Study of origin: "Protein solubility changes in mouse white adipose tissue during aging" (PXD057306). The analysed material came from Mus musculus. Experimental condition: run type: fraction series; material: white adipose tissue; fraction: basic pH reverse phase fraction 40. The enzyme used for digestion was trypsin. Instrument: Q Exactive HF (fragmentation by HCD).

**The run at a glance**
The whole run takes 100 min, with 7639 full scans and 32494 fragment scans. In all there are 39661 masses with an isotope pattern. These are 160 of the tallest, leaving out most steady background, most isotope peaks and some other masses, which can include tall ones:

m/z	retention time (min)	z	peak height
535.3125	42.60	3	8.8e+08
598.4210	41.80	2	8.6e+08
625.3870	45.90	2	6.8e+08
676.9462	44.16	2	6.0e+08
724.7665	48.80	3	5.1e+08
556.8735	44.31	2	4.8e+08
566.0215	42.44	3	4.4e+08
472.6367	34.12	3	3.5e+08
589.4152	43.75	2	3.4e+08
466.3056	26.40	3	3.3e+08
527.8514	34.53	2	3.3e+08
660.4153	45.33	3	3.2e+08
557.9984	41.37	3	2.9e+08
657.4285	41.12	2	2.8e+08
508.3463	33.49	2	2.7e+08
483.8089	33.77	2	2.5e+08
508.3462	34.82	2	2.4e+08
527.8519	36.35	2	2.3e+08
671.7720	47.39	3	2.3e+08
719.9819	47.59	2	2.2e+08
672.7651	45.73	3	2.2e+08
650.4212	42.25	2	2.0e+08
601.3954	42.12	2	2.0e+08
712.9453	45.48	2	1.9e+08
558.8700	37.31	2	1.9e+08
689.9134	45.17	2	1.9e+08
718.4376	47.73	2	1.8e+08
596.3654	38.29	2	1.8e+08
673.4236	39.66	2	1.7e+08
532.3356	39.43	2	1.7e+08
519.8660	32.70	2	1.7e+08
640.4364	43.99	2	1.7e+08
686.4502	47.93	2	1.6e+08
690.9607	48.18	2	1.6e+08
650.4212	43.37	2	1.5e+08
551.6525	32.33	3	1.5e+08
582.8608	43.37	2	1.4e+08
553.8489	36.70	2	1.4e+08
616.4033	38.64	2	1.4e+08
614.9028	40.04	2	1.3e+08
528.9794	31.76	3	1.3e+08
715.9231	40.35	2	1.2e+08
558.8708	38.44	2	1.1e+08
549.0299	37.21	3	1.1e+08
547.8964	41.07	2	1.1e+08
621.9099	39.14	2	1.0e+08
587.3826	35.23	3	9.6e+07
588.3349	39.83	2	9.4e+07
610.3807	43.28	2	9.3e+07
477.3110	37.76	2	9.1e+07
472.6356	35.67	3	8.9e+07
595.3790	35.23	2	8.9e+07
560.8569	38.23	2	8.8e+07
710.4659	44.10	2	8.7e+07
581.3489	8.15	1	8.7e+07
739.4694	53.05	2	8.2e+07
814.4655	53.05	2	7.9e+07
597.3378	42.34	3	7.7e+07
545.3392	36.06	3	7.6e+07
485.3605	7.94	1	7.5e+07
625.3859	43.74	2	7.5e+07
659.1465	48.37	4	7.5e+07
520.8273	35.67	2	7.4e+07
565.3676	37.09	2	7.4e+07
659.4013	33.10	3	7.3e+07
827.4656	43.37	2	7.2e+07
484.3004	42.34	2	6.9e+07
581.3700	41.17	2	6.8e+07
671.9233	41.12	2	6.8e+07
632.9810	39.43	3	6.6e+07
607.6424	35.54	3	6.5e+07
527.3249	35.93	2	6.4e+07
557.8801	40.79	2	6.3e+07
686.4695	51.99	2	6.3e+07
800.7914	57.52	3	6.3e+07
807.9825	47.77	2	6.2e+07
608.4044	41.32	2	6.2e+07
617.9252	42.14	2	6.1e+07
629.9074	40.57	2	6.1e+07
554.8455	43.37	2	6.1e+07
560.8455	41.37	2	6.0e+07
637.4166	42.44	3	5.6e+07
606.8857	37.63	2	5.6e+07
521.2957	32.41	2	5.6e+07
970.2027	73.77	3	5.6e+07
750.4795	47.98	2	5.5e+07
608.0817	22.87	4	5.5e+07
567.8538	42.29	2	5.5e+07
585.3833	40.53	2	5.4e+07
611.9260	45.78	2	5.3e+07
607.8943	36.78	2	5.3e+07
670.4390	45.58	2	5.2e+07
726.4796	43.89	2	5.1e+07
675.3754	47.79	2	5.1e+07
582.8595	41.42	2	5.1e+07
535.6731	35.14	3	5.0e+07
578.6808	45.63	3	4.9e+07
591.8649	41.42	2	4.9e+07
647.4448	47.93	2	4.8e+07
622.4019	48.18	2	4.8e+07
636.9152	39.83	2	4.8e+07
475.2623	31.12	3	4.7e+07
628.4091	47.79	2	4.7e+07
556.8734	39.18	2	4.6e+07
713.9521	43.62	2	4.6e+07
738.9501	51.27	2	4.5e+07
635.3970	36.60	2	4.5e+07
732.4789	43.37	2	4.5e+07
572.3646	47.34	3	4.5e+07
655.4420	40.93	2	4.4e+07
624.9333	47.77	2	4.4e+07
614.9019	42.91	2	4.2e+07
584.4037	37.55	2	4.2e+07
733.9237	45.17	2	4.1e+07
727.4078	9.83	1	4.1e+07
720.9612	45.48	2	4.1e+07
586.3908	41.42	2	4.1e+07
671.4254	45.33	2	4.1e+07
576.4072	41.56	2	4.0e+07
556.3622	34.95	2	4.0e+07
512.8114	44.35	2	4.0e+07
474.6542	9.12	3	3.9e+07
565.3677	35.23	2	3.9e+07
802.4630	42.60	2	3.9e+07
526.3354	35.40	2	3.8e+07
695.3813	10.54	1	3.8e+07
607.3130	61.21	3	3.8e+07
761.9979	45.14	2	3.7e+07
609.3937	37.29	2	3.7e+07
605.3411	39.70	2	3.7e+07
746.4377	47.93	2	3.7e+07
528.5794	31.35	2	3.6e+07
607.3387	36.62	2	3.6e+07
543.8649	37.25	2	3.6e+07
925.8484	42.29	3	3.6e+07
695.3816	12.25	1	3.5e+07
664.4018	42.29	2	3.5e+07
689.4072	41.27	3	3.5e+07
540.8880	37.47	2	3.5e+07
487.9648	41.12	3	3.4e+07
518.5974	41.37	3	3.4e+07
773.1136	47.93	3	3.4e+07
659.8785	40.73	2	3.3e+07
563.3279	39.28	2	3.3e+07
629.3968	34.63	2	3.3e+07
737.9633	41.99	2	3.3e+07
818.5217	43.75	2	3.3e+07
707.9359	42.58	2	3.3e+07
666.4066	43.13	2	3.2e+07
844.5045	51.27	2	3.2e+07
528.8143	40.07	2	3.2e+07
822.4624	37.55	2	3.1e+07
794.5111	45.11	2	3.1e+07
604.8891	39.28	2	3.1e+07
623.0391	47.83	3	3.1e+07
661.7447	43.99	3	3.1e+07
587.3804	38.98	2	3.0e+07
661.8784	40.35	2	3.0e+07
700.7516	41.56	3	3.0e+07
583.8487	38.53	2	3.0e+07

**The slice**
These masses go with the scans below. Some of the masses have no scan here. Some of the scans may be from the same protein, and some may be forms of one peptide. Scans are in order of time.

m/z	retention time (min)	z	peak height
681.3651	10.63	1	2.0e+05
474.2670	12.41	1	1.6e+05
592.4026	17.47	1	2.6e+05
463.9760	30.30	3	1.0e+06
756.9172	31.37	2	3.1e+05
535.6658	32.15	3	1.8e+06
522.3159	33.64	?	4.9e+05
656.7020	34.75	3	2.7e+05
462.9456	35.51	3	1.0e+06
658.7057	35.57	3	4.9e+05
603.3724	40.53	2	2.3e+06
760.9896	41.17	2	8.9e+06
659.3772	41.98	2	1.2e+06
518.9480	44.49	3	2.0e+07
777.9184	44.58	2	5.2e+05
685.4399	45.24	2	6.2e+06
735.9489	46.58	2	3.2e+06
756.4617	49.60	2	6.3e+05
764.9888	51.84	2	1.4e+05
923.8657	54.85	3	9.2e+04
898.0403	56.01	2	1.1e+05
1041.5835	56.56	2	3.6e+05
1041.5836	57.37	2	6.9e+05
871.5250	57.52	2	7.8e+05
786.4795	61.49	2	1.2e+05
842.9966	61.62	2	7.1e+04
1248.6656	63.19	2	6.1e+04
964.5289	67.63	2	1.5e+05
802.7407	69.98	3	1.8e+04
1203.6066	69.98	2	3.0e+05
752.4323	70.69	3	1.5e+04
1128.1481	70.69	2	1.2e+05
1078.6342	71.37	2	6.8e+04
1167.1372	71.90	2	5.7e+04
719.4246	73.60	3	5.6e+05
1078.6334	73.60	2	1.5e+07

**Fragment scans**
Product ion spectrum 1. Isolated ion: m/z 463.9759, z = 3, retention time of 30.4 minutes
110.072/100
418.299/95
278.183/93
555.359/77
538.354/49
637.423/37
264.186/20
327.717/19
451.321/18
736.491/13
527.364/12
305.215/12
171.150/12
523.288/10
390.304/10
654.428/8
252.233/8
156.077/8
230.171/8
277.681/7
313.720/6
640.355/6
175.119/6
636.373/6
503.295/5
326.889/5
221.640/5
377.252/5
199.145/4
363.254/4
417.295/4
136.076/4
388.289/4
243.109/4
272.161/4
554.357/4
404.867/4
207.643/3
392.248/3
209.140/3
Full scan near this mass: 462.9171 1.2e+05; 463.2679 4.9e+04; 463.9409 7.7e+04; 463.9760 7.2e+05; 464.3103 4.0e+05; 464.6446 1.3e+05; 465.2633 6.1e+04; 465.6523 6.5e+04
Best candidate: (+304.21)-LHVVVSK(+304.21)
Confidence: 99%
Source protein: Collagen alpha-1(XIV) chain (Col14a1, Q80X19)
Fragment ions: 451.321 y1 +K(+304.21); 538.354 y2 +S; 637.423 y3 +V; 736.491 y4 +V; 418.299 b1 +(+304.21)-L; 555.359 b2 +H; 278.183 b2(2+); 654.428 b3 +V; 327.717 b3(2+); 377.252 b4(2+) +V; 390.304 a1; 527.364 a2; 171.150 internal VV-CO; 199.145 internal VV; 110.072 immonium H; 305.215 tag ion

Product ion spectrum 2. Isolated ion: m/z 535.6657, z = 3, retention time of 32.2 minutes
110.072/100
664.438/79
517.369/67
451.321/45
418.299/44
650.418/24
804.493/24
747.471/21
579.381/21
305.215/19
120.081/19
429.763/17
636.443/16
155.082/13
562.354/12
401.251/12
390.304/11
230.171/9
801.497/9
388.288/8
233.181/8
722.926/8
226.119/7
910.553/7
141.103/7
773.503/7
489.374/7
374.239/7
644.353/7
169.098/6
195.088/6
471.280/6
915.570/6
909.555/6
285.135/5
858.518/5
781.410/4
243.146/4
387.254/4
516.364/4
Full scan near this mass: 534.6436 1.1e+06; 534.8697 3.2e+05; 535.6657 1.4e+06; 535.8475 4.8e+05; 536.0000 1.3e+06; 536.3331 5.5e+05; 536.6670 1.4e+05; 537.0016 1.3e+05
Best candidate: (+304.21)-LVFHGPAQK(+304.21)
Confidence: 99%
Source protein: Broad substrate specificity ATP-binding cassette transporter ABCG2 (Abcg2, Q7TMS5)
Fragment ions: 451.321 y1 +K(+304.21); 579.381 y2 +Q; 650.418 y3 +A; 747.471 y4 +P; 374.239 y4(2+); 804.493 y5 +G; 471.280 y6(2+) +H; 418.299 b1 +(+304.21)-L; 517.369 b2 +V; 664.438 b3 +F; 801.497 b4 +H; 401.251 b4(2+); 858.518 b5 +G; 429.763 b5(2+); 562.354 y2-NH3; 390.304 a1; 489.374 a2; 636.443 a3; 773.503 a4; 141.103 internal PA-CO; 155.082 internal GP; 169.098 internal PA; 195.088 internal HG; 226.119 internal GPA; 285.135 internal FH; 110.072 immonium H; 120.081 immonium F; 305.215 tag ion

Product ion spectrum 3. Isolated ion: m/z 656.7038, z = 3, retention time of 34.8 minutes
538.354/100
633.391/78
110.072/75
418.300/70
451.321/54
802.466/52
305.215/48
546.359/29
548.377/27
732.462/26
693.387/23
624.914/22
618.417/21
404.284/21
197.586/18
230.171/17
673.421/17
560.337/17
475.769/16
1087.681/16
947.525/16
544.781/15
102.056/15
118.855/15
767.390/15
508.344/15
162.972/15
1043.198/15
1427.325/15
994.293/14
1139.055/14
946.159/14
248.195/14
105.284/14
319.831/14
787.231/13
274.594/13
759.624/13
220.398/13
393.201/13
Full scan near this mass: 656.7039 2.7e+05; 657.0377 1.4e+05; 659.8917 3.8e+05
Best candidate: (+304.21)-LQSVMSAAGSGHSK(+304.21)
Confidence: 99%
Source protein: Platelet-activating factor acetylhydrolase (Pla2g7, Q60963)
Fragment ions: 451.321 y1 +K(+304.21); 538.354 y2 +S; 947.525 y7; 418.300 b1 +(+304.21)-L; 546.359 b2 +Q; 633.391 b3 +S; 732.462 b4 +V; 767.390 y13-NH3(2+); 110.072 immonium H; 305.215 tag ion

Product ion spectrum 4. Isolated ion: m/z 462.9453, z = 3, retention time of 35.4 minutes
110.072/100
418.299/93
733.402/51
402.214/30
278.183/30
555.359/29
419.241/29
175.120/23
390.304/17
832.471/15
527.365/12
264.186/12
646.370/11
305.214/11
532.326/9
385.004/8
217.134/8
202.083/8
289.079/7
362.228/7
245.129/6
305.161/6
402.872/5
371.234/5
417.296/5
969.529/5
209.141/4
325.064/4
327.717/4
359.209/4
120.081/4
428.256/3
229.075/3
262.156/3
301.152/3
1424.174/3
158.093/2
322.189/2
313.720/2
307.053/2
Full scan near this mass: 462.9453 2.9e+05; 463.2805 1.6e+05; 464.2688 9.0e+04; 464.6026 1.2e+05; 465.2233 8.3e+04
Best candidate: (+304.21)-LHVSNIPFR
Confidence: 99%
Source protein: RNA binding protein fox-1 homolog 2 (Rbfox2, Q8BP71) (or a close relative)
Fragment ions: 175.120 y1 +R; 322.189 y2 +F; 419.241 y3 +P; 532.326 y4 +I; 646.370 y5 +N; 733.402 y6 +S; 832.471 y7 +V; 969.529 y8 +H; 418.299 b1 +(+304.21)-L; 555.359 b2 +H; 278.183 b2(2+); 327.717 b3(2+) +V; 371.234 b4(2+) +S; 428.256 b5(2+) +N; 158.093 y1-NH3; 305.161 y2-NH3; 402.214 y3-NH3; 362.228 b4-H2O(2+); 390.304 a1; 527.365 a2; 202.083 internal SN; 217.134 internal PF-CO; 245.129 internal PF; 301.152 internal VSN; 110.072 immonium H; 120.081 immonium F; 305.214 tag ion

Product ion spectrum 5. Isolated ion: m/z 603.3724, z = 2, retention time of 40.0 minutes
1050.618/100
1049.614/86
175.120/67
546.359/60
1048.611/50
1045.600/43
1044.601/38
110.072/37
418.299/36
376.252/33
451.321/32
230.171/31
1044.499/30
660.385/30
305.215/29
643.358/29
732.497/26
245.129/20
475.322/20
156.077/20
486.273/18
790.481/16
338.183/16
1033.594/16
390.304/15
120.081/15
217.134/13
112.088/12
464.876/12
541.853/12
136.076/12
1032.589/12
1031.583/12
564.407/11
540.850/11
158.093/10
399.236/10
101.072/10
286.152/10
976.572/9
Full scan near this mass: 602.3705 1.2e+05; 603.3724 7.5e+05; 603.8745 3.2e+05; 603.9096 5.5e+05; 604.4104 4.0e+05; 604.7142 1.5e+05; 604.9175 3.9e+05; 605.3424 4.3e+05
Best candidate: (+304.21)-LQPFLQR
Confidence: 95%
Source protein: Large proline-rich protein BAG6 (Bag6, Q9Z1R2)
Fragment ions: 175.120 y1 +R; 660.385 y5; 418.299 b1 +(+304.21)-L; 546.359 b2 +Q; 790.481 b4 +PF; 158.093 y1-NH3; 286.152 y2-NH3; 399.236 y3-NH3; 643.358 y5-NH3; 390.304 a1; 486.273 internal QPFL; 101.072 immonium Q; 112.088 immonium R-NH3; 120.081 immonium F; 305.215 tag ion

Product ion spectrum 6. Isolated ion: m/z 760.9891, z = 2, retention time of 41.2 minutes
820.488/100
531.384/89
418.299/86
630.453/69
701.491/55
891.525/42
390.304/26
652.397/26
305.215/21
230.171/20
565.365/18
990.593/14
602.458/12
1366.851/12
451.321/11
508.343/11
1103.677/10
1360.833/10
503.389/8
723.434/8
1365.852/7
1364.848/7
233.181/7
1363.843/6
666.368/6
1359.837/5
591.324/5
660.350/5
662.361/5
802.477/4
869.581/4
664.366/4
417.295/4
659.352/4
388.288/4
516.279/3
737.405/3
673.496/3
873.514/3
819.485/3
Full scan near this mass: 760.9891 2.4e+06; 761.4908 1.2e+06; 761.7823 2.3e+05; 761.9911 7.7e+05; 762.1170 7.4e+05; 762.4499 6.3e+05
Best candidate: (+304.21)-LLVAPASGGK(+304.21)
Confidence: 99%
Source protein: Collagen alpha-1(XIV) chain (Col14a1, Q80X19)
Fragment ions: 451.321 y1 +K(+304.21); 508.343 y2 +G; 565.365 y3 +G; 652.397 y4 +S; 723.434 y5 +A; 820.488 y6 +P; 891.525 y7 +A; 990.593 y8 +V; 1103.677 y9 +L; 418.299 b1 +(+304.21)-L; 531.384 b2 +L; 630.453 b3 +V; 701.491 b4 +A; 869.581 b6 +PA; 802.477 y6-H2O; 873.514 y7-H2O; 390.304 a1; 503.389 a2; 602.458 a3; 673.496 a4; 305.215 tag ion

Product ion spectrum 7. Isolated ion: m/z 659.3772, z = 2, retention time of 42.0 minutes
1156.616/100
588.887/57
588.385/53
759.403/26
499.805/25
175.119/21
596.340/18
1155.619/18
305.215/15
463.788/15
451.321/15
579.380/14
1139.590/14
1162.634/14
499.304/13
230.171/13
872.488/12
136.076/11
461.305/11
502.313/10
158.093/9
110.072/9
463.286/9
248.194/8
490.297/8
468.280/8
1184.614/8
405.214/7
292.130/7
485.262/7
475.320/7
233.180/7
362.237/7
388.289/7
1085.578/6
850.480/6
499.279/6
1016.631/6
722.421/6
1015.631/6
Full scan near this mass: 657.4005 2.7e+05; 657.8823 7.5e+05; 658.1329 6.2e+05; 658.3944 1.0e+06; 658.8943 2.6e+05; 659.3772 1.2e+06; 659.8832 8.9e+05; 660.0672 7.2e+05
Best candidate: (+304.21)-YQYLLTGR
Confidence: 90%
Source protein: Metalloproteinase inhibitor 3 (Timp3, P39876)
Fragment ions: 175.119 y1 +R; 722.421 y6; 850.480 y7 +Q; 468.280 b1 +(+304.21)-Y; 596.340 b2 +Q; 759.403 b3 +Y; 872.488 b4 +L; 158.093 y1-NH3; 136.076 immonium Y; 305.215 tag ion

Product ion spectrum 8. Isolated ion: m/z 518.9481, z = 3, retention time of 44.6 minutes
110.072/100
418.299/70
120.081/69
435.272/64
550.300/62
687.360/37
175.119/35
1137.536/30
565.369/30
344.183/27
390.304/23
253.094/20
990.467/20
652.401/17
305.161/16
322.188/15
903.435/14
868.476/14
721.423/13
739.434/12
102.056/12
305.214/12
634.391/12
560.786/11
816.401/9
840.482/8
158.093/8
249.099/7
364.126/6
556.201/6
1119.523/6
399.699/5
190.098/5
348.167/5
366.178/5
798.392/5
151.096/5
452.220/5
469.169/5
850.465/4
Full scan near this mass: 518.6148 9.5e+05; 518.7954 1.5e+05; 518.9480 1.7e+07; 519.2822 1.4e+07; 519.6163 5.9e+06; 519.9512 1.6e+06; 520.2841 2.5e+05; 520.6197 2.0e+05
Best candidate: (+304.21)-IFSSEHDIFR
Confidence: 99%
Source protein: Long-chain specific acyl-CoA dehydrogenase, mitochondrial (Acadl, P51174)
Fragment ions: 175.119 y1 +R; 322.188 y2 +F; 435.272 y3 +I; 550.300 y4 +D; 687.360 y5 +H; 344.183 y5(2+); 816.401 y6 +E; 903.435 y7 +S; 452.220 y7(2+); 990.467 y8 +S; 1137.536 y9 +F; 418.299 b1 +(+304.21)-I; 565.369 b2 +F; 652.401 b3 +S; 739.434 b4 +S; 868.476 b5 +E; 560.786 b7(2+) +HD; 158.093 y1-NH3; 305.161 y2-NH3; 798.392 y6-H2O; 399.699 y6-H2O(2+); 1119.523 y9-H2O; 634.391 b3-H2O; 721.423 b4-H2O; 850.465 b5-H2O; 390.304 a1; 840.482 a5; 253.094 internal HD; 366.178 internal HDI; 469.169 internal SEHD; 102.056 immonium E; 110.072 immonium H; 120.081 immonium F; 305.214 tag ion

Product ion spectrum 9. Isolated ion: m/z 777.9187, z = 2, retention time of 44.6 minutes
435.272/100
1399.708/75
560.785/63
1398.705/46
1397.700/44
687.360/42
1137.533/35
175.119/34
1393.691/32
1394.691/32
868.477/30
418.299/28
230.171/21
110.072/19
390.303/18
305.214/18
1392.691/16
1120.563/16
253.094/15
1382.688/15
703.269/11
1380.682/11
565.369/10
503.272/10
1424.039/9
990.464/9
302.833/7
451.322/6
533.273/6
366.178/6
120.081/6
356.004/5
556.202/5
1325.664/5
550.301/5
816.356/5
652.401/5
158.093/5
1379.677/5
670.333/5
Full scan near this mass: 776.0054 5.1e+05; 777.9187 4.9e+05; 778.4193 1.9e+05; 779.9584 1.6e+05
The same neutral mass as scan 8, at another charge and at about the same time. Shared peaks include scan 8's b5, b7(2+), y1, y3, y4, y5, y8 and y9.
Best candidate: (+304.21)-IFSSEHDIFR
Confidence: 99%
Source protein: Long-chain specific acyl-CoA dehydrogenase, mitochondrial (Acadl, P51174)
Fragment ions: 175.119 y1 +R; 435.272 y3 +IF; 550.301 y4 +D; 687.360 y5 +H; 990.464 y8 +SSE; 1137.533 y9 +F; 418.299 b1 +(+304.21)-I; 565.369 b2 +F; 652.401 b3 +S; 868.477 b5 +SE; 503.272 b6(2+) +H; 1120.563 b7 +D; 560.785 b7(2+); 158.093 y1-NH3; 533.273 y4-NH3; 670.333 y5-NH3; 390.303 a1; 253.094 internal HD; 366.178 internal HDI; 110.072 immonium H; 120.081 immonium F; 305.214 tag ion

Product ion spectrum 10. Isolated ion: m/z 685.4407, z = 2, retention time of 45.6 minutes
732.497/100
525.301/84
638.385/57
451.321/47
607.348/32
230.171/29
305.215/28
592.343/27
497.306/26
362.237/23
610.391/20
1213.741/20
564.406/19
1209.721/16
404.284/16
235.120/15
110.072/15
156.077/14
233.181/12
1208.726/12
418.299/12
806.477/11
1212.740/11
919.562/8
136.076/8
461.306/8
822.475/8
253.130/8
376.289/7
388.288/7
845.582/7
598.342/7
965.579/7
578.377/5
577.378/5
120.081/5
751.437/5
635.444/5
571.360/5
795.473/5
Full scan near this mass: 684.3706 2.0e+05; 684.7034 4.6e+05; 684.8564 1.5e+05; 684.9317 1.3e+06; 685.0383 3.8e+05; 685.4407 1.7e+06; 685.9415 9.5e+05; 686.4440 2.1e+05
Best candidate: (+304.21)-GYIPALK(+304.21)
Confidence: 99%
Source protein: Peroxisomal membrane protein 4 (Pxmp4, Q9JJW0)
Fragment ions: 451.321 y1 +K(+304.21); 564.406 y2 +L; 635.444 y3 +A; 732.497 y4 +P; 845.582 y5 +I; 362.237 b1 +(+304.21)-G; 525.301 b2 +Y; 638.385 b3 +I; 806.477 b5 +PA; 919.562 b6 +L; 497.306 a2; 610.391 a3; 136.076 immonium Y; 305.215 tag ion

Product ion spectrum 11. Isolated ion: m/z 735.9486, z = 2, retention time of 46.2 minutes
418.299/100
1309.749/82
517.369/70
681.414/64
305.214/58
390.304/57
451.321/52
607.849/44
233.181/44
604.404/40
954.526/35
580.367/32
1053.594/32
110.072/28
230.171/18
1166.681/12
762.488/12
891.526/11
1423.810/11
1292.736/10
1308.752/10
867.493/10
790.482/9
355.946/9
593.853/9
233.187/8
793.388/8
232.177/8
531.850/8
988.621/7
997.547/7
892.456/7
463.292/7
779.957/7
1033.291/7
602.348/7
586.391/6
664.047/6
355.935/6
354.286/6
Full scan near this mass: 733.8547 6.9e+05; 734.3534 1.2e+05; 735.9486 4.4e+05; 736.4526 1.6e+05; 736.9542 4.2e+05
Best candidate: (+304.21)-IVSWTEK(+304.21)
Confidence: 99%
Source protein: Mast cell carboxypeptidase A (Cpa3, P15089)
Fragment ions: 451.321 y1 +K(+304.21); 580.367 y2 +E; 681.414 y3 +T; 867.493 y4 +W; 954.526 y5 +S; 1053.594 y6 +V; 418.299 b1 +(+304.21)-I; 517.369 b2 +V; 604.404 b3 +S; 790.482 b4 +W; 891.526 b5 +T; 586.391 b3-H2O; 390.304 a1; 762.488 a4; 305.214 tag ion

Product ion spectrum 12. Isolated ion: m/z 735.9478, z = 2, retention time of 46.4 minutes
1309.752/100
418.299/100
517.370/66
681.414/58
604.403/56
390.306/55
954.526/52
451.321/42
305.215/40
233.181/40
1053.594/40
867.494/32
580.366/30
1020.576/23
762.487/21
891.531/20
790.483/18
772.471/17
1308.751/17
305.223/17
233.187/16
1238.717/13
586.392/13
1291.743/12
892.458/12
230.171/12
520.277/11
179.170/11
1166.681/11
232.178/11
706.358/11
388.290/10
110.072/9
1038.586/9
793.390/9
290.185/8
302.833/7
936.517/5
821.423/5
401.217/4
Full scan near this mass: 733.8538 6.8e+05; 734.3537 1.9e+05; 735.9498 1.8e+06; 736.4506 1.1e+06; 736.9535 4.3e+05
Same precursor as scan 11 and at about the same time. Shared peaks include scan 11's b4, b5, y1, y2, y3, y4, y5 and y6.
Best candidate: (+304.21)-IVSWTEK(+304.21)
Confidence: 99%
Source protein: Mast cell carboxypeptidase A (Cpa3, P15089)
Fragment ions: 451.321 y1 +K(+304.21); 580.366 y2 +E; 681.414 y3 +T; 867.494 y4 +W; 954.526 y5 +S; 1053.594 y6 +V; 418.299 b1 +(+304.21)-I; 517.370 b2 +V; 604.403 b3 +S; 790.483 b4 +W; 891.531 b5 +T; 1020.576 b6 +E; 936.517 y5-H2O; 586.392 b3-H2O; 772.471 b4-H2O; 390.306 a1; 762.487 a4; 305.215 tag ion

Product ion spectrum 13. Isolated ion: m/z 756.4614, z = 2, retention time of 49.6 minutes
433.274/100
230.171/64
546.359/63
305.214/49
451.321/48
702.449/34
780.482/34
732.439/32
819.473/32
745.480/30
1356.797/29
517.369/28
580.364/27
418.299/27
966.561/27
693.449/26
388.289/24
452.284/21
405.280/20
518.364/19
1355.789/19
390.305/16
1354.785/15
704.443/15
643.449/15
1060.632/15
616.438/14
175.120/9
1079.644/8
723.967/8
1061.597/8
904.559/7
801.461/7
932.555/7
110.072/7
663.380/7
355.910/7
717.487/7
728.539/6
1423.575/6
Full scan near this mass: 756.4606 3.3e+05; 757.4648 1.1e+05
Best candidate: (+304.21)-QIWSLEK(+304.21)
Confidence: 99%
Source protein: Kinesin family member 13B (Kif13b, A0A286YCV9)
Fragment ions: 451.321 y1 +K(+304.21); 580.364 y2 +E; 693.449 y3 +L; 780.482 y4 +S; 966.561 y5 +W; 1079.644 y6 +I; 433.274 b1 +(+304.21)-Q; 546.359 b2 +I; 732.439 b3 +W; 819.473 b4 +S; 932.555 b5 +L; 1061.597 b6 +E; 801.461 b4-H2O; 405.280 a1; 518.364 a2; 704.443 a3; 904.559 a5; 305.214 tag ion

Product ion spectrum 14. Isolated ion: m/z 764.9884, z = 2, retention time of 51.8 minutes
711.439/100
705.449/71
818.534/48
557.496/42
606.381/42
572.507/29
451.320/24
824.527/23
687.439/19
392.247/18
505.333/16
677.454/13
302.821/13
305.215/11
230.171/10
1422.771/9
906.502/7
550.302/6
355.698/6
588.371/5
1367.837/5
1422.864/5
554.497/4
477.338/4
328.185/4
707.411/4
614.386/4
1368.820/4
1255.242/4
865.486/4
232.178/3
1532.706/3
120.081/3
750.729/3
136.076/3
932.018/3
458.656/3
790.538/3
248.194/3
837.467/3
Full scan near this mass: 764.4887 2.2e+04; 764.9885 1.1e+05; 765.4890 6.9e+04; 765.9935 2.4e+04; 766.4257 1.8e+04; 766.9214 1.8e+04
Best candidate: (+304.21)-SLTVIPYK(+304.21)
Confidence: 99%
Source protein: Nucleolar protein 11 (Nol11, Q8BJW5)
Fragment ions: 451.320 y1 +K(+304.21); 614.386 y2 +Y; 711.439 y3 +P; 824.527 y4 +I; 392.247 b1 +(+304.21)-S; 505.333 b2 +L; 606.381 b3 +T; 705.449 b4 +V; 818.534 b5 +I; 588.371 b3-H2O; 687.439 b4-H2O; 477.338 a2; 677.454 a4; 790.538 a5; 136.076 immonium Y; 305.215 tag ion

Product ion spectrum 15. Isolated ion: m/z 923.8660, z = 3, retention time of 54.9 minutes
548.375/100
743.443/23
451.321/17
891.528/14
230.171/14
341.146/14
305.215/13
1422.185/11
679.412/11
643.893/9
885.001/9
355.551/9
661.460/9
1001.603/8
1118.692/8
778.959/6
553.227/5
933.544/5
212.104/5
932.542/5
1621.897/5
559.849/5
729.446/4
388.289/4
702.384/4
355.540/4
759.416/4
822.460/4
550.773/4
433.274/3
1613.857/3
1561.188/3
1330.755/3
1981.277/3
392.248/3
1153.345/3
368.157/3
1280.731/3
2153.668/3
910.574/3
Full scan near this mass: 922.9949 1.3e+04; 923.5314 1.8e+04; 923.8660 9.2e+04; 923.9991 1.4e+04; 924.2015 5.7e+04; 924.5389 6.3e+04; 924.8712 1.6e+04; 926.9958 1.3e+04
Best candidate: (+304.21)-FSK(+304.21)FPAAQAPDPNEIPK(+304.21)
Confidence: 99%
Source protein: Actin-binding LIM protein 1 (Ablim1, Q8K4G5)
Fragment ions: 451.321 y1 +K(+304.21); 548.375 y2 +P; 661.460 y3 +I; 1001.603 y6 +PNE; 1118.692 b4; 559.849 b4(2+); 643.893 b6(2+) +PA; 679.412 b7(2+) +A; 743.443 b8(2+) +Q; 778.959 b9(2+) +A; 885.001 b11(2+) +PD; 212.104 internal PN; 341.146 internal PNE; 553.227 internal PDPNE; 305.215 tag ion

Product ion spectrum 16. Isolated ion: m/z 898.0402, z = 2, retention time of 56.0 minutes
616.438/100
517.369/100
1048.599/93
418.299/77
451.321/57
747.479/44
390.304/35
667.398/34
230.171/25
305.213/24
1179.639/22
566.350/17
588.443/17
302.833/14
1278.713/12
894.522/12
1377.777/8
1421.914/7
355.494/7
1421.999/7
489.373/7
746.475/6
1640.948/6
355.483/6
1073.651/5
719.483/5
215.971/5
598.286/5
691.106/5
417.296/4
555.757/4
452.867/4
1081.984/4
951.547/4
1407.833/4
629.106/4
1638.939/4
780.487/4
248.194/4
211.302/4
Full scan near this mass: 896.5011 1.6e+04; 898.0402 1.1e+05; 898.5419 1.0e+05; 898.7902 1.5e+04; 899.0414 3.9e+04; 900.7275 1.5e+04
Best candidate: (+304.21)-IVVMPGGGITDK(+304.21)
Confidence: 99%
Source protein: Copper homeostasis protein cutC homolog (Cutc, Q9D8X1)
Fragment ions: 451.321 y1 +K(+304.21); 566.350 y2 +D; 667.398 y3 +T; 780.487 y4 +I; 894.522 y6 +GG; 951.547 y7 +G; 1048.599 y8 +P; 1179.639 y9 +M; 1278.713 y10 +V; 1377.777 y11 +V; 418.299 b1 +(+304.21)-I; 517.369 b2 +V; 616.438 b3 +V; 747.479 b4 +M; 390.304 a1; 489.373 a2; 588.443 a3; 719.483 a4; 305.213 tag ion

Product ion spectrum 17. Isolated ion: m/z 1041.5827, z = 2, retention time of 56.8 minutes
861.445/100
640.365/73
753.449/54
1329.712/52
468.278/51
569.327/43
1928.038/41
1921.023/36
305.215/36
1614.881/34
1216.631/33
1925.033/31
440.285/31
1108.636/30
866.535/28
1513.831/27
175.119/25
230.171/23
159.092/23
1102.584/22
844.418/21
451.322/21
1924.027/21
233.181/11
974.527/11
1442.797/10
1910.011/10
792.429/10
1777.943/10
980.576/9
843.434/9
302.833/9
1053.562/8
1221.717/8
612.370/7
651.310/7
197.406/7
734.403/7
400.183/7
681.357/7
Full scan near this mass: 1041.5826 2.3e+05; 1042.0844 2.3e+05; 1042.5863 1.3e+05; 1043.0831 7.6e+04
Best candidate: (+304.21)-YTAILNQIPSQSSSIR
Confidence: 99%
Source protein: Collagen alpha-1(XIV) chain (Col14a1, Q80X19)
Fragment ions: 175.119 y1 +R; 861.445 y8; 974.527 y9 +I; 1102.584 y10 +Q; 1216.631 y11 +N; 1329.712 y12 +L; 1442.797 y13 +I; 1513.831 y14 +A; 1614.881 y15 +T; 468.278 b1 +(+304.21)-Y; 569.327 b2 +T; 640.365 b3 +A; 753.449 b4 +I; 866.535 b5 +L; 980.576 b6 +N; 1108.636 b7 +Q; 1221.717 b8 +I; 843.434 y8-H2O; 844.418 y8-NH3; 1777.943 b14-NH3; 440.285 a1; 612.370 a3; 400.183 internal PSQS; 305.215 tag ion

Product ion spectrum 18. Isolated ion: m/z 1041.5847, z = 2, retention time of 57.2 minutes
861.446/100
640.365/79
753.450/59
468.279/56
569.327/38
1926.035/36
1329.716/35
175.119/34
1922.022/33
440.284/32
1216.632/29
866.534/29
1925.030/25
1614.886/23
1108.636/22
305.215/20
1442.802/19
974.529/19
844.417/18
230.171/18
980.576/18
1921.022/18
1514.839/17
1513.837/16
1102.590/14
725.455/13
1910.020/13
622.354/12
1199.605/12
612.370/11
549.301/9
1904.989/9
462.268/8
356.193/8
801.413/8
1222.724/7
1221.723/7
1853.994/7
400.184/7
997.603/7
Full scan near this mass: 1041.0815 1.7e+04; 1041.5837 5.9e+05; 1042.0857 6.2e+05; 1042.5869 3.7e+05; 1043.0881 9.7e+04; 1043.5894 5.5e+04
Same precursor as scan 17 and at about the same time. Shared peaks include that scan's y8, y9, y10, y11, y12, y13, y14 and y15.
Best candidate: (+304.21)-YTAILNQIPSQSSSIR
Confidence: 99%
Source protein: Collagen alpha-1(XIV) chain (Col14a1, Q80X19)
Fragment ions: 175.119 y1 +R; 462.268 y4 +SSI; 549.301 y5 +S; 861.446 y8 +PSQ; 974.529 y9 +I; 1102.590 y10 +Q; 1216.632 y11 +N; 1329.716 y12 +L; 1442.802 y13 +I; 1513.837 y14 +A; 1614.886 y15 +T; 468.279 b1 +(+304.21)-Y; 569.327 b2 +T; 640.365 b3 +A; 753.450 b4 +I; 866.534 b5 +L; 980.576 b6 +N; 1108.636 b7 +Q; 1221.723 b8 +I; 844.417 y8-NH3; 1199.605 y11-NH3; 622.354 b3-H2O; 440.284 a1; 612.370 a3; 725.455 a4; 356.193 internal LNQ; 400.184 internal PSQS; 305.215 tag ion; 1222.724 b8 isotope; 1514.839 y14 isotope

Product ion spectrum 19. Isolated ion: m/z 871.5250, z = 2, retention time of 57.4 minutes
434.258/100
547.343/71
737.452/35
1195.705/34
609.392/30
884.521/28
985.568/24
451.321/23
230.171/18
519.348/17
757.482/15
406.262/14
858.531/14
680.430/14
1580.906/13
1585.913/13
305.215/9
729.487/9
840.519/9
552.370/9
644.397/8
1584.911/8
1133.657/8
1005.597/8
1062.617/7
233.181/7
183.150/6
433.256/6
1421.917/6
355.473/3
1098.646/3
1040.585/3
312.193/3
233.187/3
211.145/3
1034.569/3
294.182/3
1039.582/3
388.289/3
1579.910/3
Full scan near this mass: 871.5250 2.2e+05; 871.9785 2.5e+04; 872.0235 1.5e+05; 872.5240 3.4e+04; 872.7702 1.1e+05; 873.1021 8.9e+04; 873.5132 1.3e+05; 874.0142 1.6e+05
Best candidate: (+304.21)-ELPLTFGAGTK(+304.21)
Confidence: 50%
Also possible: (+304.21)-EIPLTFGAGTK(+304.21) 50%
Source protein: Ig kappa chain V-III region PC 7175 (P01671)
Fragment ions under the best match: 451.321 y1 +K(+304.21); 552.370 y2 +T; 609.392 y3 +G; 680.430 y4 +A; 737.452 y5 +G; 884.521 y6 +F; 985.568 y7 +T; 1098.646 y8 +L; 1195.705 y9 +P; 434.258 b1 +(+304.21)-E; 547.343 b2 +L; 644.397 b3 +P; 757.482 b4 +L; 858.531 b5 +T; 1005.597 b6 +F; 1062.617 b7 +G; 1133.657 b8 +A; 840.519 b5-H2O; 406.262 a1; 519.348 a2; 729.487 a4; 183.150 internal LP-CO; 211.145 internal LP; 294.182 internal PLT-H2O; 312.193 internal PLT; 305.215 tag ion

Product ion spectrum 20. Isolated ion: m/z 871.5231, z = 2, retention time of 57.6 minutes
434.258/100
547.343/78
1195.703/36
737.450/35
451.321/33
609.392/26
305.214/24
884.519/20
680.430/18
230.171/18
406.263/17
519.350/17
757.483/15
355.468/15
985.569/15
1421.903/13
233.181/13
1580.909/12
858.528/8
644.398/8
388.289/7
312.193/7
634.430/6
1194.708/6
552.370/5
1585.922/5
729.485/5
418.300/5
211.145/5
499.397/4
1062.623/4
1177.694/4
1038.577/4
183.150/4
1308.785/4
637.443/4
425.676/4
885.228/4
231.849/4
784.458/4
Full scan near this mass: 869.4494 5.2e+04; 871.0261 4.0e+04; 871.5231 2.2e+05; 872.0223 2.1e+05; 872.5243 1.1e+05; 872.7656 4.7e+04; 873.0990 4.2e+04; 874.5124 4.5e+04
Best candidate: (+304.21)-ELPLTFGAGTK(+304.21)
Confidence: 50%
Also possible: (+304.21)-EIPLTFGAGTK(+304.21) 50%
Source protein: Ig kappa chain V-III region PC 7175 (P01671)
Fragment ions under the best match: 451.321 y1 +K(+304.21); 552.370 y2 +T; 609.392 y3 +G; 680.430 y4 +A; 737.450 y5 +G; 884.519 y6 +F; 985.569 y7 +T; 1195.703 y9 +PL; 1308.785 y10 +L; 434.258 b1 +(+304.21)-E; 547.343 b2 +L; 644.398 b3 +P; 757.483 b4 +L; 858.528 b5 +T; 1062.623 b7 +FG; 1177.694 y9-H2O; 406.263 a1; 519.350 a2; 729.485 a4; 183.150 internal LP-CO; 211.145 internal LP; 312.193 internal PLT; 305.214 tag ion

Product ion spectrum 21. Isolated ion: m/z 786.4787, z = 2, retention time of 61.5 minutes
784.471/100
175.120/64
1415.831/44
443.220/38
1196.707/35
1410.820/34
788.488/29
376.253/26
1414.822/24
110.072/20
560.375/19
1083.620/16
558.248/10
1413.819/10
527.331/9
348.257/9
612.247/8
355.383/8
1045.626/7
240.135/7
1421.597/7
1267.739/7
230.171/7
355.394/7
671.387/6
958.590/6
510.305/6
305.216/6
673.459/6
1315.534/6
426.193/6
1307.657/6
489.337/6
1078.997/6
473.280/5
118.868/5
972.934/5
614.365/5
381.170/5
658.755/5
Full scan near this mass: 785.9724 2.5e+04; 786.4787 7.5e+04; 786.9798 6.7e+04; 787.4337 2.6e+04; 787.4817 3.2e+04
Best candidate: (+304.21)-ALALDLGSPAALR
Confidence: 99%
Source protein: Rho guanine nucleotide exchange factor 40 (Arhgef40, Q3UPH7)
Fragment ions: 175.120 y1 +R; 527.331 y5; 614.365 y6 +S; 671.387 y7 +G; 784.471 y8 +L; 1083.620 y11 +ALD; 1196.707 y12 +L; 376.253 b1 +(+304.21)-A; 489.337 b2 +L; 560.375 b3 +A; 673.459 b4 +L; 788.488 b5 +D; 958.590 b7 +LG; 1045.626 b8 +S; 510.305 y5-NH3; 348.257 a1; 240.135 internal PAA; 305.216 tag ion

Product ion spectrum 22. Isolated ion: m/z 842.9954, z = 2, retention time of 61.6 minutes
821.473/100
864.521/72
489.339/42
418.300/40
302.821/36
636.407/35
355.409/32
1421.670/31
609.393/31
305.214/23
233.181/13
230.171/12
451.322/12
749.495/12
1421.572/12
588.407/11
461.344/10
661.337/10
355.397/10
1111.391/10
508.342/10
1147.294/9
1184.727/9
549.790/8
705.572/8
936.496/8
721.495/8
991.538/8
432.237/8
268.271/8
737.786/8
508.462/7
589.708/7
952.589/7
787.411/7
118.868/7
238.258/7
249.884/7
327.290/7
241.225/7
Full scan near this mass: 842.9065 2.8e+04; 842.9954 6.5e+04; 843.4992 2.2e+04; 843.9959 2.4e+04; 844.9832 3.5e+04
Best candidate: (+304.21)-LAFLDPDTGK(+304.21)
Confidence: 99%
Source protein: PH-interacting protein (Phip, Q8VDD9)
Fragment ions: 451.322 y1 +K(+304.21); 508.342 y2 +G; 609.393 y3 +T; 821.473 y5 +PD; 936.496 y6 +D; 418.300 b1 +(+304.21)-L; 489.339 b2 +A; 636.407 b3 +F; 749.495 b4 +L; 864.521 b5 +D; 461.344 a2; 721.495 a4; 305.214 tag ion

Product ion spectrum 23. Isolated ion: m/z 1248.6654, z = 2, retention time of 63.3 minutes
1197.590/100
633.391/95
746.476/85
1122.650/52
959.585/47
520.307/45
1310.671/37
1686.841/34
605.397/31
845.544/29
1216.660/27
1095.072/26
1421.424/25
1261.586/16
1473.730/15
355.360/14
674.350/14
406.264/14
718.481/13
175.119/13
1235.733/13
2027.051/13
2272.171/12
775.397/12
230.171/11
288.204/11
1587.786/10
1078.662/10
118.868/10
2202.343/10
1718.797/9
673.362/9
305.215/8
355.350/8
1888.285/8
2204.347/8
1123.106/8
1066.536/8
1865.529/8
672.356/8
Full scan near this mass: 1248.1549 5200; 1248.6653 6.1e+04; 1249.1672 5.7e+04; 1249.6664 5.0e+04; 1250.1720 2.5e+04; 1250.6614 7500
Best candidate: (+304.21)-TNLIVNYLPQNM(+15.99)TQEELR
Confidence: 99%
Source protein: ELAV-like protein 1 (Elavl1, P70372)
Fragment ions: 175.119 y1 +R; 288.204 y2 +L; 674.350 y5 +QEE; 775.397 y6 +T; 1261.586 y10; 406.264 b1 +(+304.21)-T; 520.307 b2 +N; 633.391 b3 +L; 746.476 b4 +I; 845.544 b5 +V; 959.585 b6 +N; 1122.650 b7 +Y; 1235.733 b8 +L; 1197.590 y10-CH4SO; 1310.671 y11-CH4SO; 1473.730 y12-CH4SO; 1587.786 y13-CH4SO; 1686.841 y14-CH4SO; 2027.051 y17-CH4SO; 605.397 a3; 718.481 a4; 1216.660 prec-CH4SO(2+); 305.215 tag ion

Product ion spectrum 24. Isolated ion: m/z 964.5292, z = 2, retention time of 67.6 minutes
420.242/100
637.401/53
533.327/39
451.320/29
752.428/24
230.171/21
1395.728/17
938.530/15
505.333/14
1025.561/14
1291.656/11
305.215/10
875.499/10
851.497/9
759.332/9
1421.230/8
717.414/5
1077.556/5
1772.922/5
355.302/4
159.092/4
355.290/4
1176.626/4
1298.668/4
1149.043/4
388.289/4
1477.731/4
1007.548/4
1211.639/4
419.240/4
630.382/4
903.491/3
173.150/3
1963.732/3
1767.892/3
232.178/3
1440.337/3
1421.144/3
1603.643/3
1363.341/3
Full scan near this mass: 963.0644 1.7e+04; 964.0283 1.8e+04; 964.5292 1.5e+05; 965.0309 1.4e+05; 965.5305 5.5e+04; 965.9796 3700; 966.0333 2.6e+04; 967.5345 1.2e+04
Best candidate: (+304.21)-DLPSWSSVDWK(+304.21)
Confidence: 99%
Source protein: F-box only protein 4 (Fbxo4, Q8CHQ0)
Fragment ions: 451.320 y1 +K(+304.21); 637.401 y2 +W; 752.428 y3 +D; 851.497 y4 +V; 938.530 y5 +S; 1025.561 y6 +S; 1211.639 y7 +W; 1298.668 y8 +S; 1395.728 y9 +P; 420.242 b1 +(+304.21)-D; 533.327 b2 +L; 630.382 b3 +P; 717.414 b4 +S; 903.491 b5 +W; 1077.556 b7 +SS; 1176.626 b8 +V; 1291.656 b9 +D; 1477.731 b10 +W; 1007.548 y6-H2O; 505.333 a2; 875.499 a5; 159.092 immonium W; 305.215 tag ion

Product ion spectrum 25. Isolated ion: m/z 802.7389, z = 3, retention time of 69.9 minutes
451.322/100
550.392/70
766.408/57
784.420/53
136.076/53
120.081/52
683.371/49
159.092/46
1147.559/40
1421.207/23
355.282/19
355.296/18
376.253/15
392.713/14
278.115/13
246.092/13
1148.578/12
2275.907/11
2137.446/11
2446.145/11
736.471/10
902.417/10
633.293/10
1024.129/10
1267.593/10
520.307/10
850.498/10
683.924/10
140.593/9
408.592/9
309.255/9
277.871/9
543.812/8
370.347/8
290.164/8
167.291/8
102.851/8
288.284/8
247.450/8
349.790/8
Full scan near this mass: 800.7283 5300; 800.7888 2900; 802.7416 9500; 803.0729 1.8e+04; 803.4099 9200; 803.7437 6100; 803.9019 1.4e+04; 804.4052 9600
Best candidate: (+304.21)-ASGYTFTDYNMDWVK(+304.21)
Confidence: 99%
Source protein: Immunoglobulin heavy variable V1-18 (Ighv1-18, A0A0A6YXN4)
Fragment ions: 451.322 y1 +K(+304.21); 550.392 y2 +V; 736.471 y3 +W; 376.253 b1 +(+304.21)-A; 520.307 b3 +SG; 683.371 b4 +Y; 784.420 b5 +T; 1147.559 b8 +FTD; 766.408 b5-H2O; 246.092 internal NM; 278.115 internal YN; 120.081 immonium F; 136.076 immonium Y; 159.092 immonium W

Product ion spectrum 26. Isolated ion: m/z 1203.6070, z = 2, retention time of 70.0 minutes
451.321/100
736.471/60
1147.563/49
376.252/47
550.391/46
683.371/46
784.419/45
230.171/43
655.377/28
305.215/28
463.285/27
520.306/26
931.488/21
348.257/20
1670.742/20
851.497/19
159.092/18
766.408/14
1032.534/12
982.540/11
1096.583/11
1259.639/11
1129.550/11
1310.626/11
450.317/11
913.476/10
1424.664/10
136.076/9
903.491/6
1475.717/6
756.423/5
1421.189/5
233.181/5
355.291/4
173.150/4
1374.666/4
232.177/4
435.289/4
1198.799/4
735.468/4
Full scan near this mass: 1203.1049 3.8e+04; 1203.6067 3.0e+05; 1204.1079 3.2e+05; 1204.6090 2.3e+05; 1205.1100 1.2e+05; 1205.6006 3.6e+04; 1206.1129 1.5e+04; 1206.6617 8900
The same neutral mass as scan 25, in a different charge state and at about the same time. Recurring here: that scan's b1, b3, b4, b5, b8, y1, y2 and y3.
Best candidate: (+304.21)-ASGYTFTDYNMDWVK(+304.21)
Confidence: 99%
Source protein: Immunoglobulin heavy variable V1-18 (Ighv1-18, A0A0A6YXN4)
Fragment ions: 451.321 y1 +K(+304.21); 550.391 y2 +V; 736.471 y3 +W; 851.497 y4 +D; 982.540 y5 +M; 1096.583 y6 +N; 1259.639 y7 +Y; 1374.666 y8 +D; 1475.717 y9 +T; 376.252 b1 +(+304.21)-A; 463.285 b2 +S; 520.306 b3 +G; 683.371 b4 +Y; 784.419 b5 +T; 931.488 b6 +F; 1032.534 b7 +T; 1147.563 b8 +D; 1310.626 b9 +Y; 1424.664 b10 +N; 1670.742 b12 +MD; 766.408 b5-H2O; 913.476 b6-H2O; 1129.550 b8-H2O; 348.257 a1; 435.289 a2; 655.377 a4; 756.423 a5; 903.491 a6; 136.076 immonium Y; 159.092 immonium W; 305.215 tag ion

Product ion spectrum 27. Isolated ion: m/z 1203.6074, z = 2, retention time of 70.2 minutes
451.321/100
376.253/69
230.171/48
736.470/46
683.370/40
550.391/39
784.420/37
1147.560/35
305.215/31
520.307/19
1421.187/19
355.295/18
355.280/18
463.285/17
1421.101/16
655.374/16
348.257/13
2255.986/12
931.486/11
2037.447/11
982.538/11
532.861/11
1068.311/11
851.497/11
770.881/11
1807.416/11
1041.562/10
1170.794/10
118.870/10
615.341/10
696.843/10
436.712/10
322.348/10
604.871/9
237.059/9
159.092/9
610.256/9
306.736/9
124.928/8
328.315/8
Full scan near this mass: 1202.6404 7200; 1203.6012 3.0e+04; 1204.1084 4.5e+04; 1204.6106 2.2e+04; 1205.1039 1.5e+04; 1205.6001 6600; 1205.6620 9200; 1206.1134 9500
Same precursor as scan 26 and at about the same time. Recurring here: that scan's b5, b6, b8, y1, y2, y3, y4 and y5.
Best candidate: (+304.21)-ASGYTFTDYNMDWVK(+304.21)
Confidence: 99%
Source protein: Immunoglobulin heavy variable V1-18 (Ighv1-18, A0A0A6YXN4)
Fragment ions: 451.321 y1 +K(+304.21); 550.391 y2 +V; 736.470 y3 +W; 851.497 y4 +D; 982.538 y5 +M; 376.253 b1 +(+304.21)-A; 463.285 b2 +S; 520.307 b3 +G; 683.370 b4 +Y; 784.420 b5 +T; 931.486 b6 +F; 1147.560 b8 +TD; 348.257 a1; 655.374 a4; 159.092 immonium W; 305.215 tag ion

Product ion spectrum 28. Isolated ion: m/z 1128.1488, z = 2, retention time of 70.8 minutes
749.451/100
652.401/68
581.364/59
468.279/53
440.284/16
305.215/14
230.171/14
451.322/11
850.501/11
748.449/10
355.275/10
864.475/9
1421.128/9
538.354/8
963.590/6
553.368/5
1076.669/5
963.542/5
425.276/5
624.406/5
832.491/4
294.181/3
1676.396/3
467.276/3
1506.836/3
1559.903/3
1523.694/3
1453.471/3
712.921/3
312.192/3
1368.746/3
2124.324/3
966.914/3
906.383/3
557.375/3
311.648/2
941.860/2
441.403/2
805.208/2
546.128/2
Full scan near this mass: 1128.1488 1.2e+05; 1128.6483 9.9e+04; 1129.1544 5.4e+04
Best candidate: (+304.21)-YLAPTILTDVDPNSK(+304.21)
Confidence: 98%
Source protein: Aldehyde dehydrogenase family 3 member A2 (Aldh3a2, P47740)
Fragment ions: 451.322 y1 +K(+304.21); 538.354 y2 +S; 864.475 y5 +DPN; 963.542 y6 +V; 468.279 b1 +(+304.21)-Y; 581.364 b2 +L; 652.401 b3 +A; 749.451 b4 +P; 850.501 b5 +T; 963.590 b6 +I; 1076.669 b7 +L; 1506.836 b11; 832.491 b5-H2O; 440.284 a1; 553.368 a2; 624.406 a3; 294.181 internal PTI-H2O; 312.192 internal PTI; 425.276 internal PTIL; 305.215 tag ion

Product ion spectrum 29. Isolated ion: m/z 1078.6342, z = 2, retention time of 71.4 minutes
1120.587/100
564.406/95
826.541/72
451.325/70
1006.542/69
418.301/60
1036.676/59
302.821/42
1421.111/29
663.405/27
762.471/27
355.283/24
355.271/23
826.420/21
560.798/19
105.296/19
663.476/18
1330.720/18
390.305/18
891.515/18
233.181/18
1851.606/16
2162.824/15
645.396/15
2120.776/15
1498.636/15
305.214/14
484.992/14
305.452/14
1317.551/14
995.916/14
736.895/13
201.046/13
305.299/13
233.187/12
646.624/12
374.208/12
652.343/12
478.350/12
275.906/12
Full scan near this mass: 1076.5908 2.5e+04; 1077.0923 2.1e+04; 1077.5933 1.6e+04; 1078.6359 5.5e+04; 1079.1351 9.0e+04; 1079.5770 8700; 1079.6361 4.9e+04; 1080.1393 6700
Best candidate: (+304.21)-IGSTVEDNPLYVLK(+304.21)
Confidence: 99%
Source protein: Mast cell carboxypeptidase A (Cpa3, P15089)
Fragment ions: 451.325 y1 +K(+304.21); 564.406 y2 +L; 663.476 y3 +V; 826.541 y4 +Y; 1036.676 y6 +PL; 418.301 b1 +(+304.21)-I; 663.405 b4 +GST; 762.471 b5 +V; 891.515 b6 +E; 1006.542 b7 +D; 1120.587 b8 +N; 1330.720 b10 +PL; 645.396 b4-H2O; 390.305 a1; 374.208 internal PLY; 305.214 tag ion

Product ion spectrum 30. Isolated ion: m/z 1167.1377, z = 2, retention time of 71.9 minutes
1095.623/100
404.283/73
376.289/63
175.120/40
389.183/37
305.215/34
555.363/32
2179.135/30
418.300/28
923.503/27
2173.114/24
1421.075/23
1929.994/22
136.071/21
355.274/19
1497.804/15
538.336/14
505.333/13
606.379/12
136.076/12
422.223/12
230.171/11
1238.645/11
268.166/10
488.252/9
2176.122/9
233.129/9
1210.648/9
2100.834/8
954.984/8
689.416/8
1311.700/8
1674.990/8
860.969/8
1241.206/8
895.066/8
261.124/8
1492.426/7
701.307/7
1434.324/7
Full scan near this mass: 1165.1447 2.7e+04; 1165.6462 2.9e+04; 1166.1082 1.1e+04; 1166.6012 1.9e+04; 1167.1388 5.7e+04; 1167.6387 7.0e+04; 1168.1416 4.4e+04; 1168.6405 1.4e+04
Best candidate: (+304.21)-VTTTESVTDYYTLPIGIR
Confidence: 99%
Source protein: Beta-glucuronidase (Gusb, P12265)
Fragment ions: 175.120 y1 +R; 555.363 y5; 1095.623 y9; 1210.648 y10 +D; 1311.700 y11 +T; 1497.804 y13 +SV; 1929.994 y17; 404.283 b1 +(+304.21)-V; 505.333 b2 +T; 606.379 b3 +T; 923.503 b6 +TES; 1238.645 b9 +VTD; 538.336 y5-NH3; 689.416 b4-H2O; 376.289 a1; 268.166 internal PIG; 136.076 immonium Y; 305.215 tag ion

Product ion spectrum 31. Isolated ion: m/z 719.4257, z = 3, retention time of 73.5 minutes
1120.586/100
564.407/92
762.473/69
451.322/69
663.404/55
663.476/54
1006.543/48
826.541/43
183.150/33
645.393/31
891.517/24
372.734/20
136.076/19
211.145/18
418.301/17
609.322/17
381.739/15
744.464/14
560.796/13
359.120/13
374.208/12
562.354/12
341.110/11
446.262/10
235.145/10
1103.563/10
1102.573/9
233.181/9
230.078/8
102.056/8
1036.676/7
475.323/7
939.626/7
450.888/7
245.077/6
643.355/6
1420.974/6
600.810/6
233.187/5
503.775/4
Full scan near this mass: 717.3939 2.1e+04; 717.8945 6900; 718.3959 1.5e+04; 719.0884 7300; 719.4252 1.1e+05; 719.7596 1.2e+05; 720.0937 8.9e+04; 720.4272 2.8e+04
Same neutral mass as scan 29, in a different charge state, but 2 min later. The peaks in common include that scan's b6, b7, b8, y1, y2, y3, y4 and y6.
Best candidate: (+304.21)-IGSTVEDNPLYVLK(+304.21)
Confidence: 99%
Source protein: Mast cell carboxypeptidase A (Cpa3, P15089)
Fragment ions: 451.322 y1 +K(+304.21); 564.407 y2 +L; 663.476 y3 +V; 826.541 y4 +Y; 939.626 y5 +L; 1036.676 y6 +P; 418.301 b1 +(+304.21)-I; 475.323 b2 +G; 562.354 b3 +S; 663.404 b4 +T; 762.473 b5 +V; 891.517 b6 +E; 1006.543 b7 +D; 1120.586 b8 +N; 645.393 b4-H2O; 744.464 b5-H2O; 1102.573 b8-H2O; 1103.563 b8-NH3; 183.150 internal PL-CO; 211.145 internal PL; 230.078 internal DN; 245.077 internal ED; 341.110 internal EDN-H2O; 359.120 internal EDN; 374.208 internal PLY; 102.056 immonium E; 136.076 immonium Y

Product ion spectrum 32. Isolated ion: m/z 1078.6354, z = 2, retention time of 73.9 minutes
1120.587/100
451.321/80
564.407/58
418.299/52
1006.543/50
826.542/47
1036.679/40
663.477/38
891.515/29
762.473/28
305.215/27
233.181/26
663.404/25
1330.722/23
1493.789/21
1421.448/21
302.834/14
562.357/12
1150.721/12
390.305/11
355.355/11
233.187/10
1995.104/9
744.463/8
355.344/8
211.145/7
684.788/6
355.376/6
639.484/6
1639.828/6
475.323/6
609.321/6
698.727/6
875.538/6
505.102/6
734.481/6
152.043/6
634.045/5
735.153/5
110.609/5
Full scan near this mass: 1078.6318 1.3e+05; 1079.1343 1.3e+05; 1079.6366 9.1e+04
The same neutral mass as scan 31, in a different charge state and at about the same time. Recurring here: that scan's b6, b7, b8, y1, y2, y3, y4 and y6.
Best candidate: (+304.21)-IGSTVEDNPLYVLK(+304.21)
Confidence: 99%
Source protein: Mast cell carboxypeptidase A (Cpa3, P15089)
Fragment ions: 451.321 y1 +K(+304.21); 564.407 y2 +L; 663.477 y3 +V; 826.542 y4 +Y; 1036.679 y6 +PL; 1150.721 y7 +N; 418.299 b1 +(+304.21)-I; 475.323 b2 +G; 562.357 b3 +S; 663.404 b4 +T; 762.473 b5 +V; 891.515 b6 +E; 1006.543 b7 +D; 1120.587 b8 +N; 1330.722 b10 +PL; 1493.789 b11 +Y; 744.463 b5-H2O; 390.305 a1; 734.481 a5; 211.145 internal PL; 305.215 tag ion

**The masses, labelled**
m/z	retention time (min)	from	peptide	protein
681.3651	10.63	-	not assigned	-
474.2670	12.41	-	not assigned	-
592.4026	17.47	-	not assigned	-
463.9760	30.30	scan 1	(+304.21)-LHVVVSK(+304.21)	Col14a1
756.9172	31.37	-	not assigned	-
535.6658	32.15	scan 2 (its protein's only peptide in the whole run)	(+304.21)-LVFHGPAQK(+304.21)	Abcg2 (rests on one peptide)
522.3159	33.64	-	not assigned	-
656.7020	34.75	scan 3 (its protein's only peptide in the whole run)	(+304.21)-LQSVMSAAGSGHSK(+304.21)	Pla2g7 (rests on one peptide)
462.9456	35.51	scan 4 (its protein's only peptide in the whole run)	(+304.21)-LHVSNIPFR	Rbfox2 (or a close relative) (rests on one peptide)
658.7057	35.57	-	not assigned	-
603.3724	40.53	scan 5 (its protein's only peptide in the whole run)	(+304.21)-LQPFLQR	Bag6 (rests on one peptide)
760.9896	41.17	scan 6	(+304.21)-LLVAPASGGK(+304.21)	Col14a1
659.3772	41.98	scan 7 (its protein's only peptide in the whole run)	(+304.21)-YQYLLTGR	Timp3 (rests on one peptide)
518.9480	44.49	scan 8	(+304.21)-IFSSEHDIFR	Acadl
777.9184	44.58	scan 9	(+304.21)-IFSSEHDIFR	Acadl
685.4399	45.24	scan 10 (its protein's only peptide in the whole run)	(+304.21)-GYIPALK(+304.21)	Pxmp4 (rests on one peptide)
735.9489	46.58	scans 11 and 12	(+304.21)-IVSWTEK(+304.21)	Cpa3
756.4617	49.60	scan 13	(+304.21)-QIWSLEK(+304.21)	Kif13b
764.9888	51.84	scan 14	(+304.21)-SLTVIPYK(+304.21)	Nol11
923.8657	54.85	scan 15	(+304.21)-FSK(+304.21)FPAAQAPDPNEIPK(+304.21)	Ablim1
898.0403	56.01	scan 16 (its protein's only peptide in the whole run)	(+304.21)-IVVMPGGGITDK(+304.21)	Cutc (rests on one peptide)
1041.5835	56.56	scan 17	(+304.21)-YTAILNQIPSQSSSIR	Col14a1
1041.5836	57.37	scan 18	(+304.21)-YTAILNQIPSQSSSIR	Col14a1
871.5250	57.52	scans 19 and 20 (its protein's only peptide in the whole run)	(+304.21)-ELPLTFGAGTK(+304.21) (I or L uncertain)	Ig kappa chain V-III region PC 7175 (P01671) (rests on one peptide)
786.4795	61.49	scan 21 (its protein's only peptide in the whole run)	(+304.21)-ALALDLGSPAALR	Arhgef40 (rests on one peptide)
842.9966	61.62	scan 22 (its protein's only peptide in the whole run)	(+304.21)-LAFLDPDTGK(+304.21)	Phip (rests on one peptide)
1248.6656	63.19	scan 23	(+304.21)-TNLIVNYLPQNM(+15.99)TQEELR	Elavl1
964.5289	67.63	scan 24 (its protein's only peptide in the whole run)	(+304.21)-DLPSWSSVDWK(+304.21)	Fbxo4 (rests on one peptide)
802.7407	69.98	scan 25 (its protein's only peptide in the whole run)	(+304.21)-ASGYTFTDYNMDWVK(+304.21)	Ighv1-18 (rests on one peptide)
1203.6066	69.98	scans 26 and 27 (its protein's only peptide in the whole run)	(+304.21)-ASGYTFTDYNMDWVK(+304.21)	Ighv1-18 (rests on one peptide)
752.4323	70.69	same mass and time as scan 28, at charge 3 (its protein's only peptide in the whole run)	(+304.21)-YLAPTILTDVDPNSK(+304.21)	Aldh3a2 (rests on one peptide)
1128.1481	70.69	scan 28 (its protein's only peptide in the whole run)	(+304.21)-YLAPTILTDVDPNSK(+304.21)	Aldh3a2 (rests on one peptide)
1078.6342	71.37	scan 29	(+304.21)-IGSTVEDNPLYVLK(+304.21)	Cpa3
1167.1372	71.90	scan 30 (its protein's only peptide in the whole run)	(+304.21)-VTTTESVTDYYTLPIGIR	Gusb (rests on one peptide)
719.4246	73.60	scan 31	(+304.21)-IGSTVEDNPLYVLK(+304.21)	Cpa3
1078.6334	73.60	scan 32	(+304.21)-IGSTVEDNPLYVLK(+304.21)	Cpa3

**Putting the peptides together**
- Scans 1, 6, 17 and 18: 3 peptides of Collagen alpha-1(XIV) chain (Col14a1, Q80X19). These scans cover residues 62-71, 1361-1367 and 1636-1651 of its 1797 residues.
- Scans 11, 12, 29, 31 and 32: 2 peptides of Mast cell carboxypeptidase A (Cpa3, P15089). These scans cover residues 125-131 and 145-158 of its 417 residues.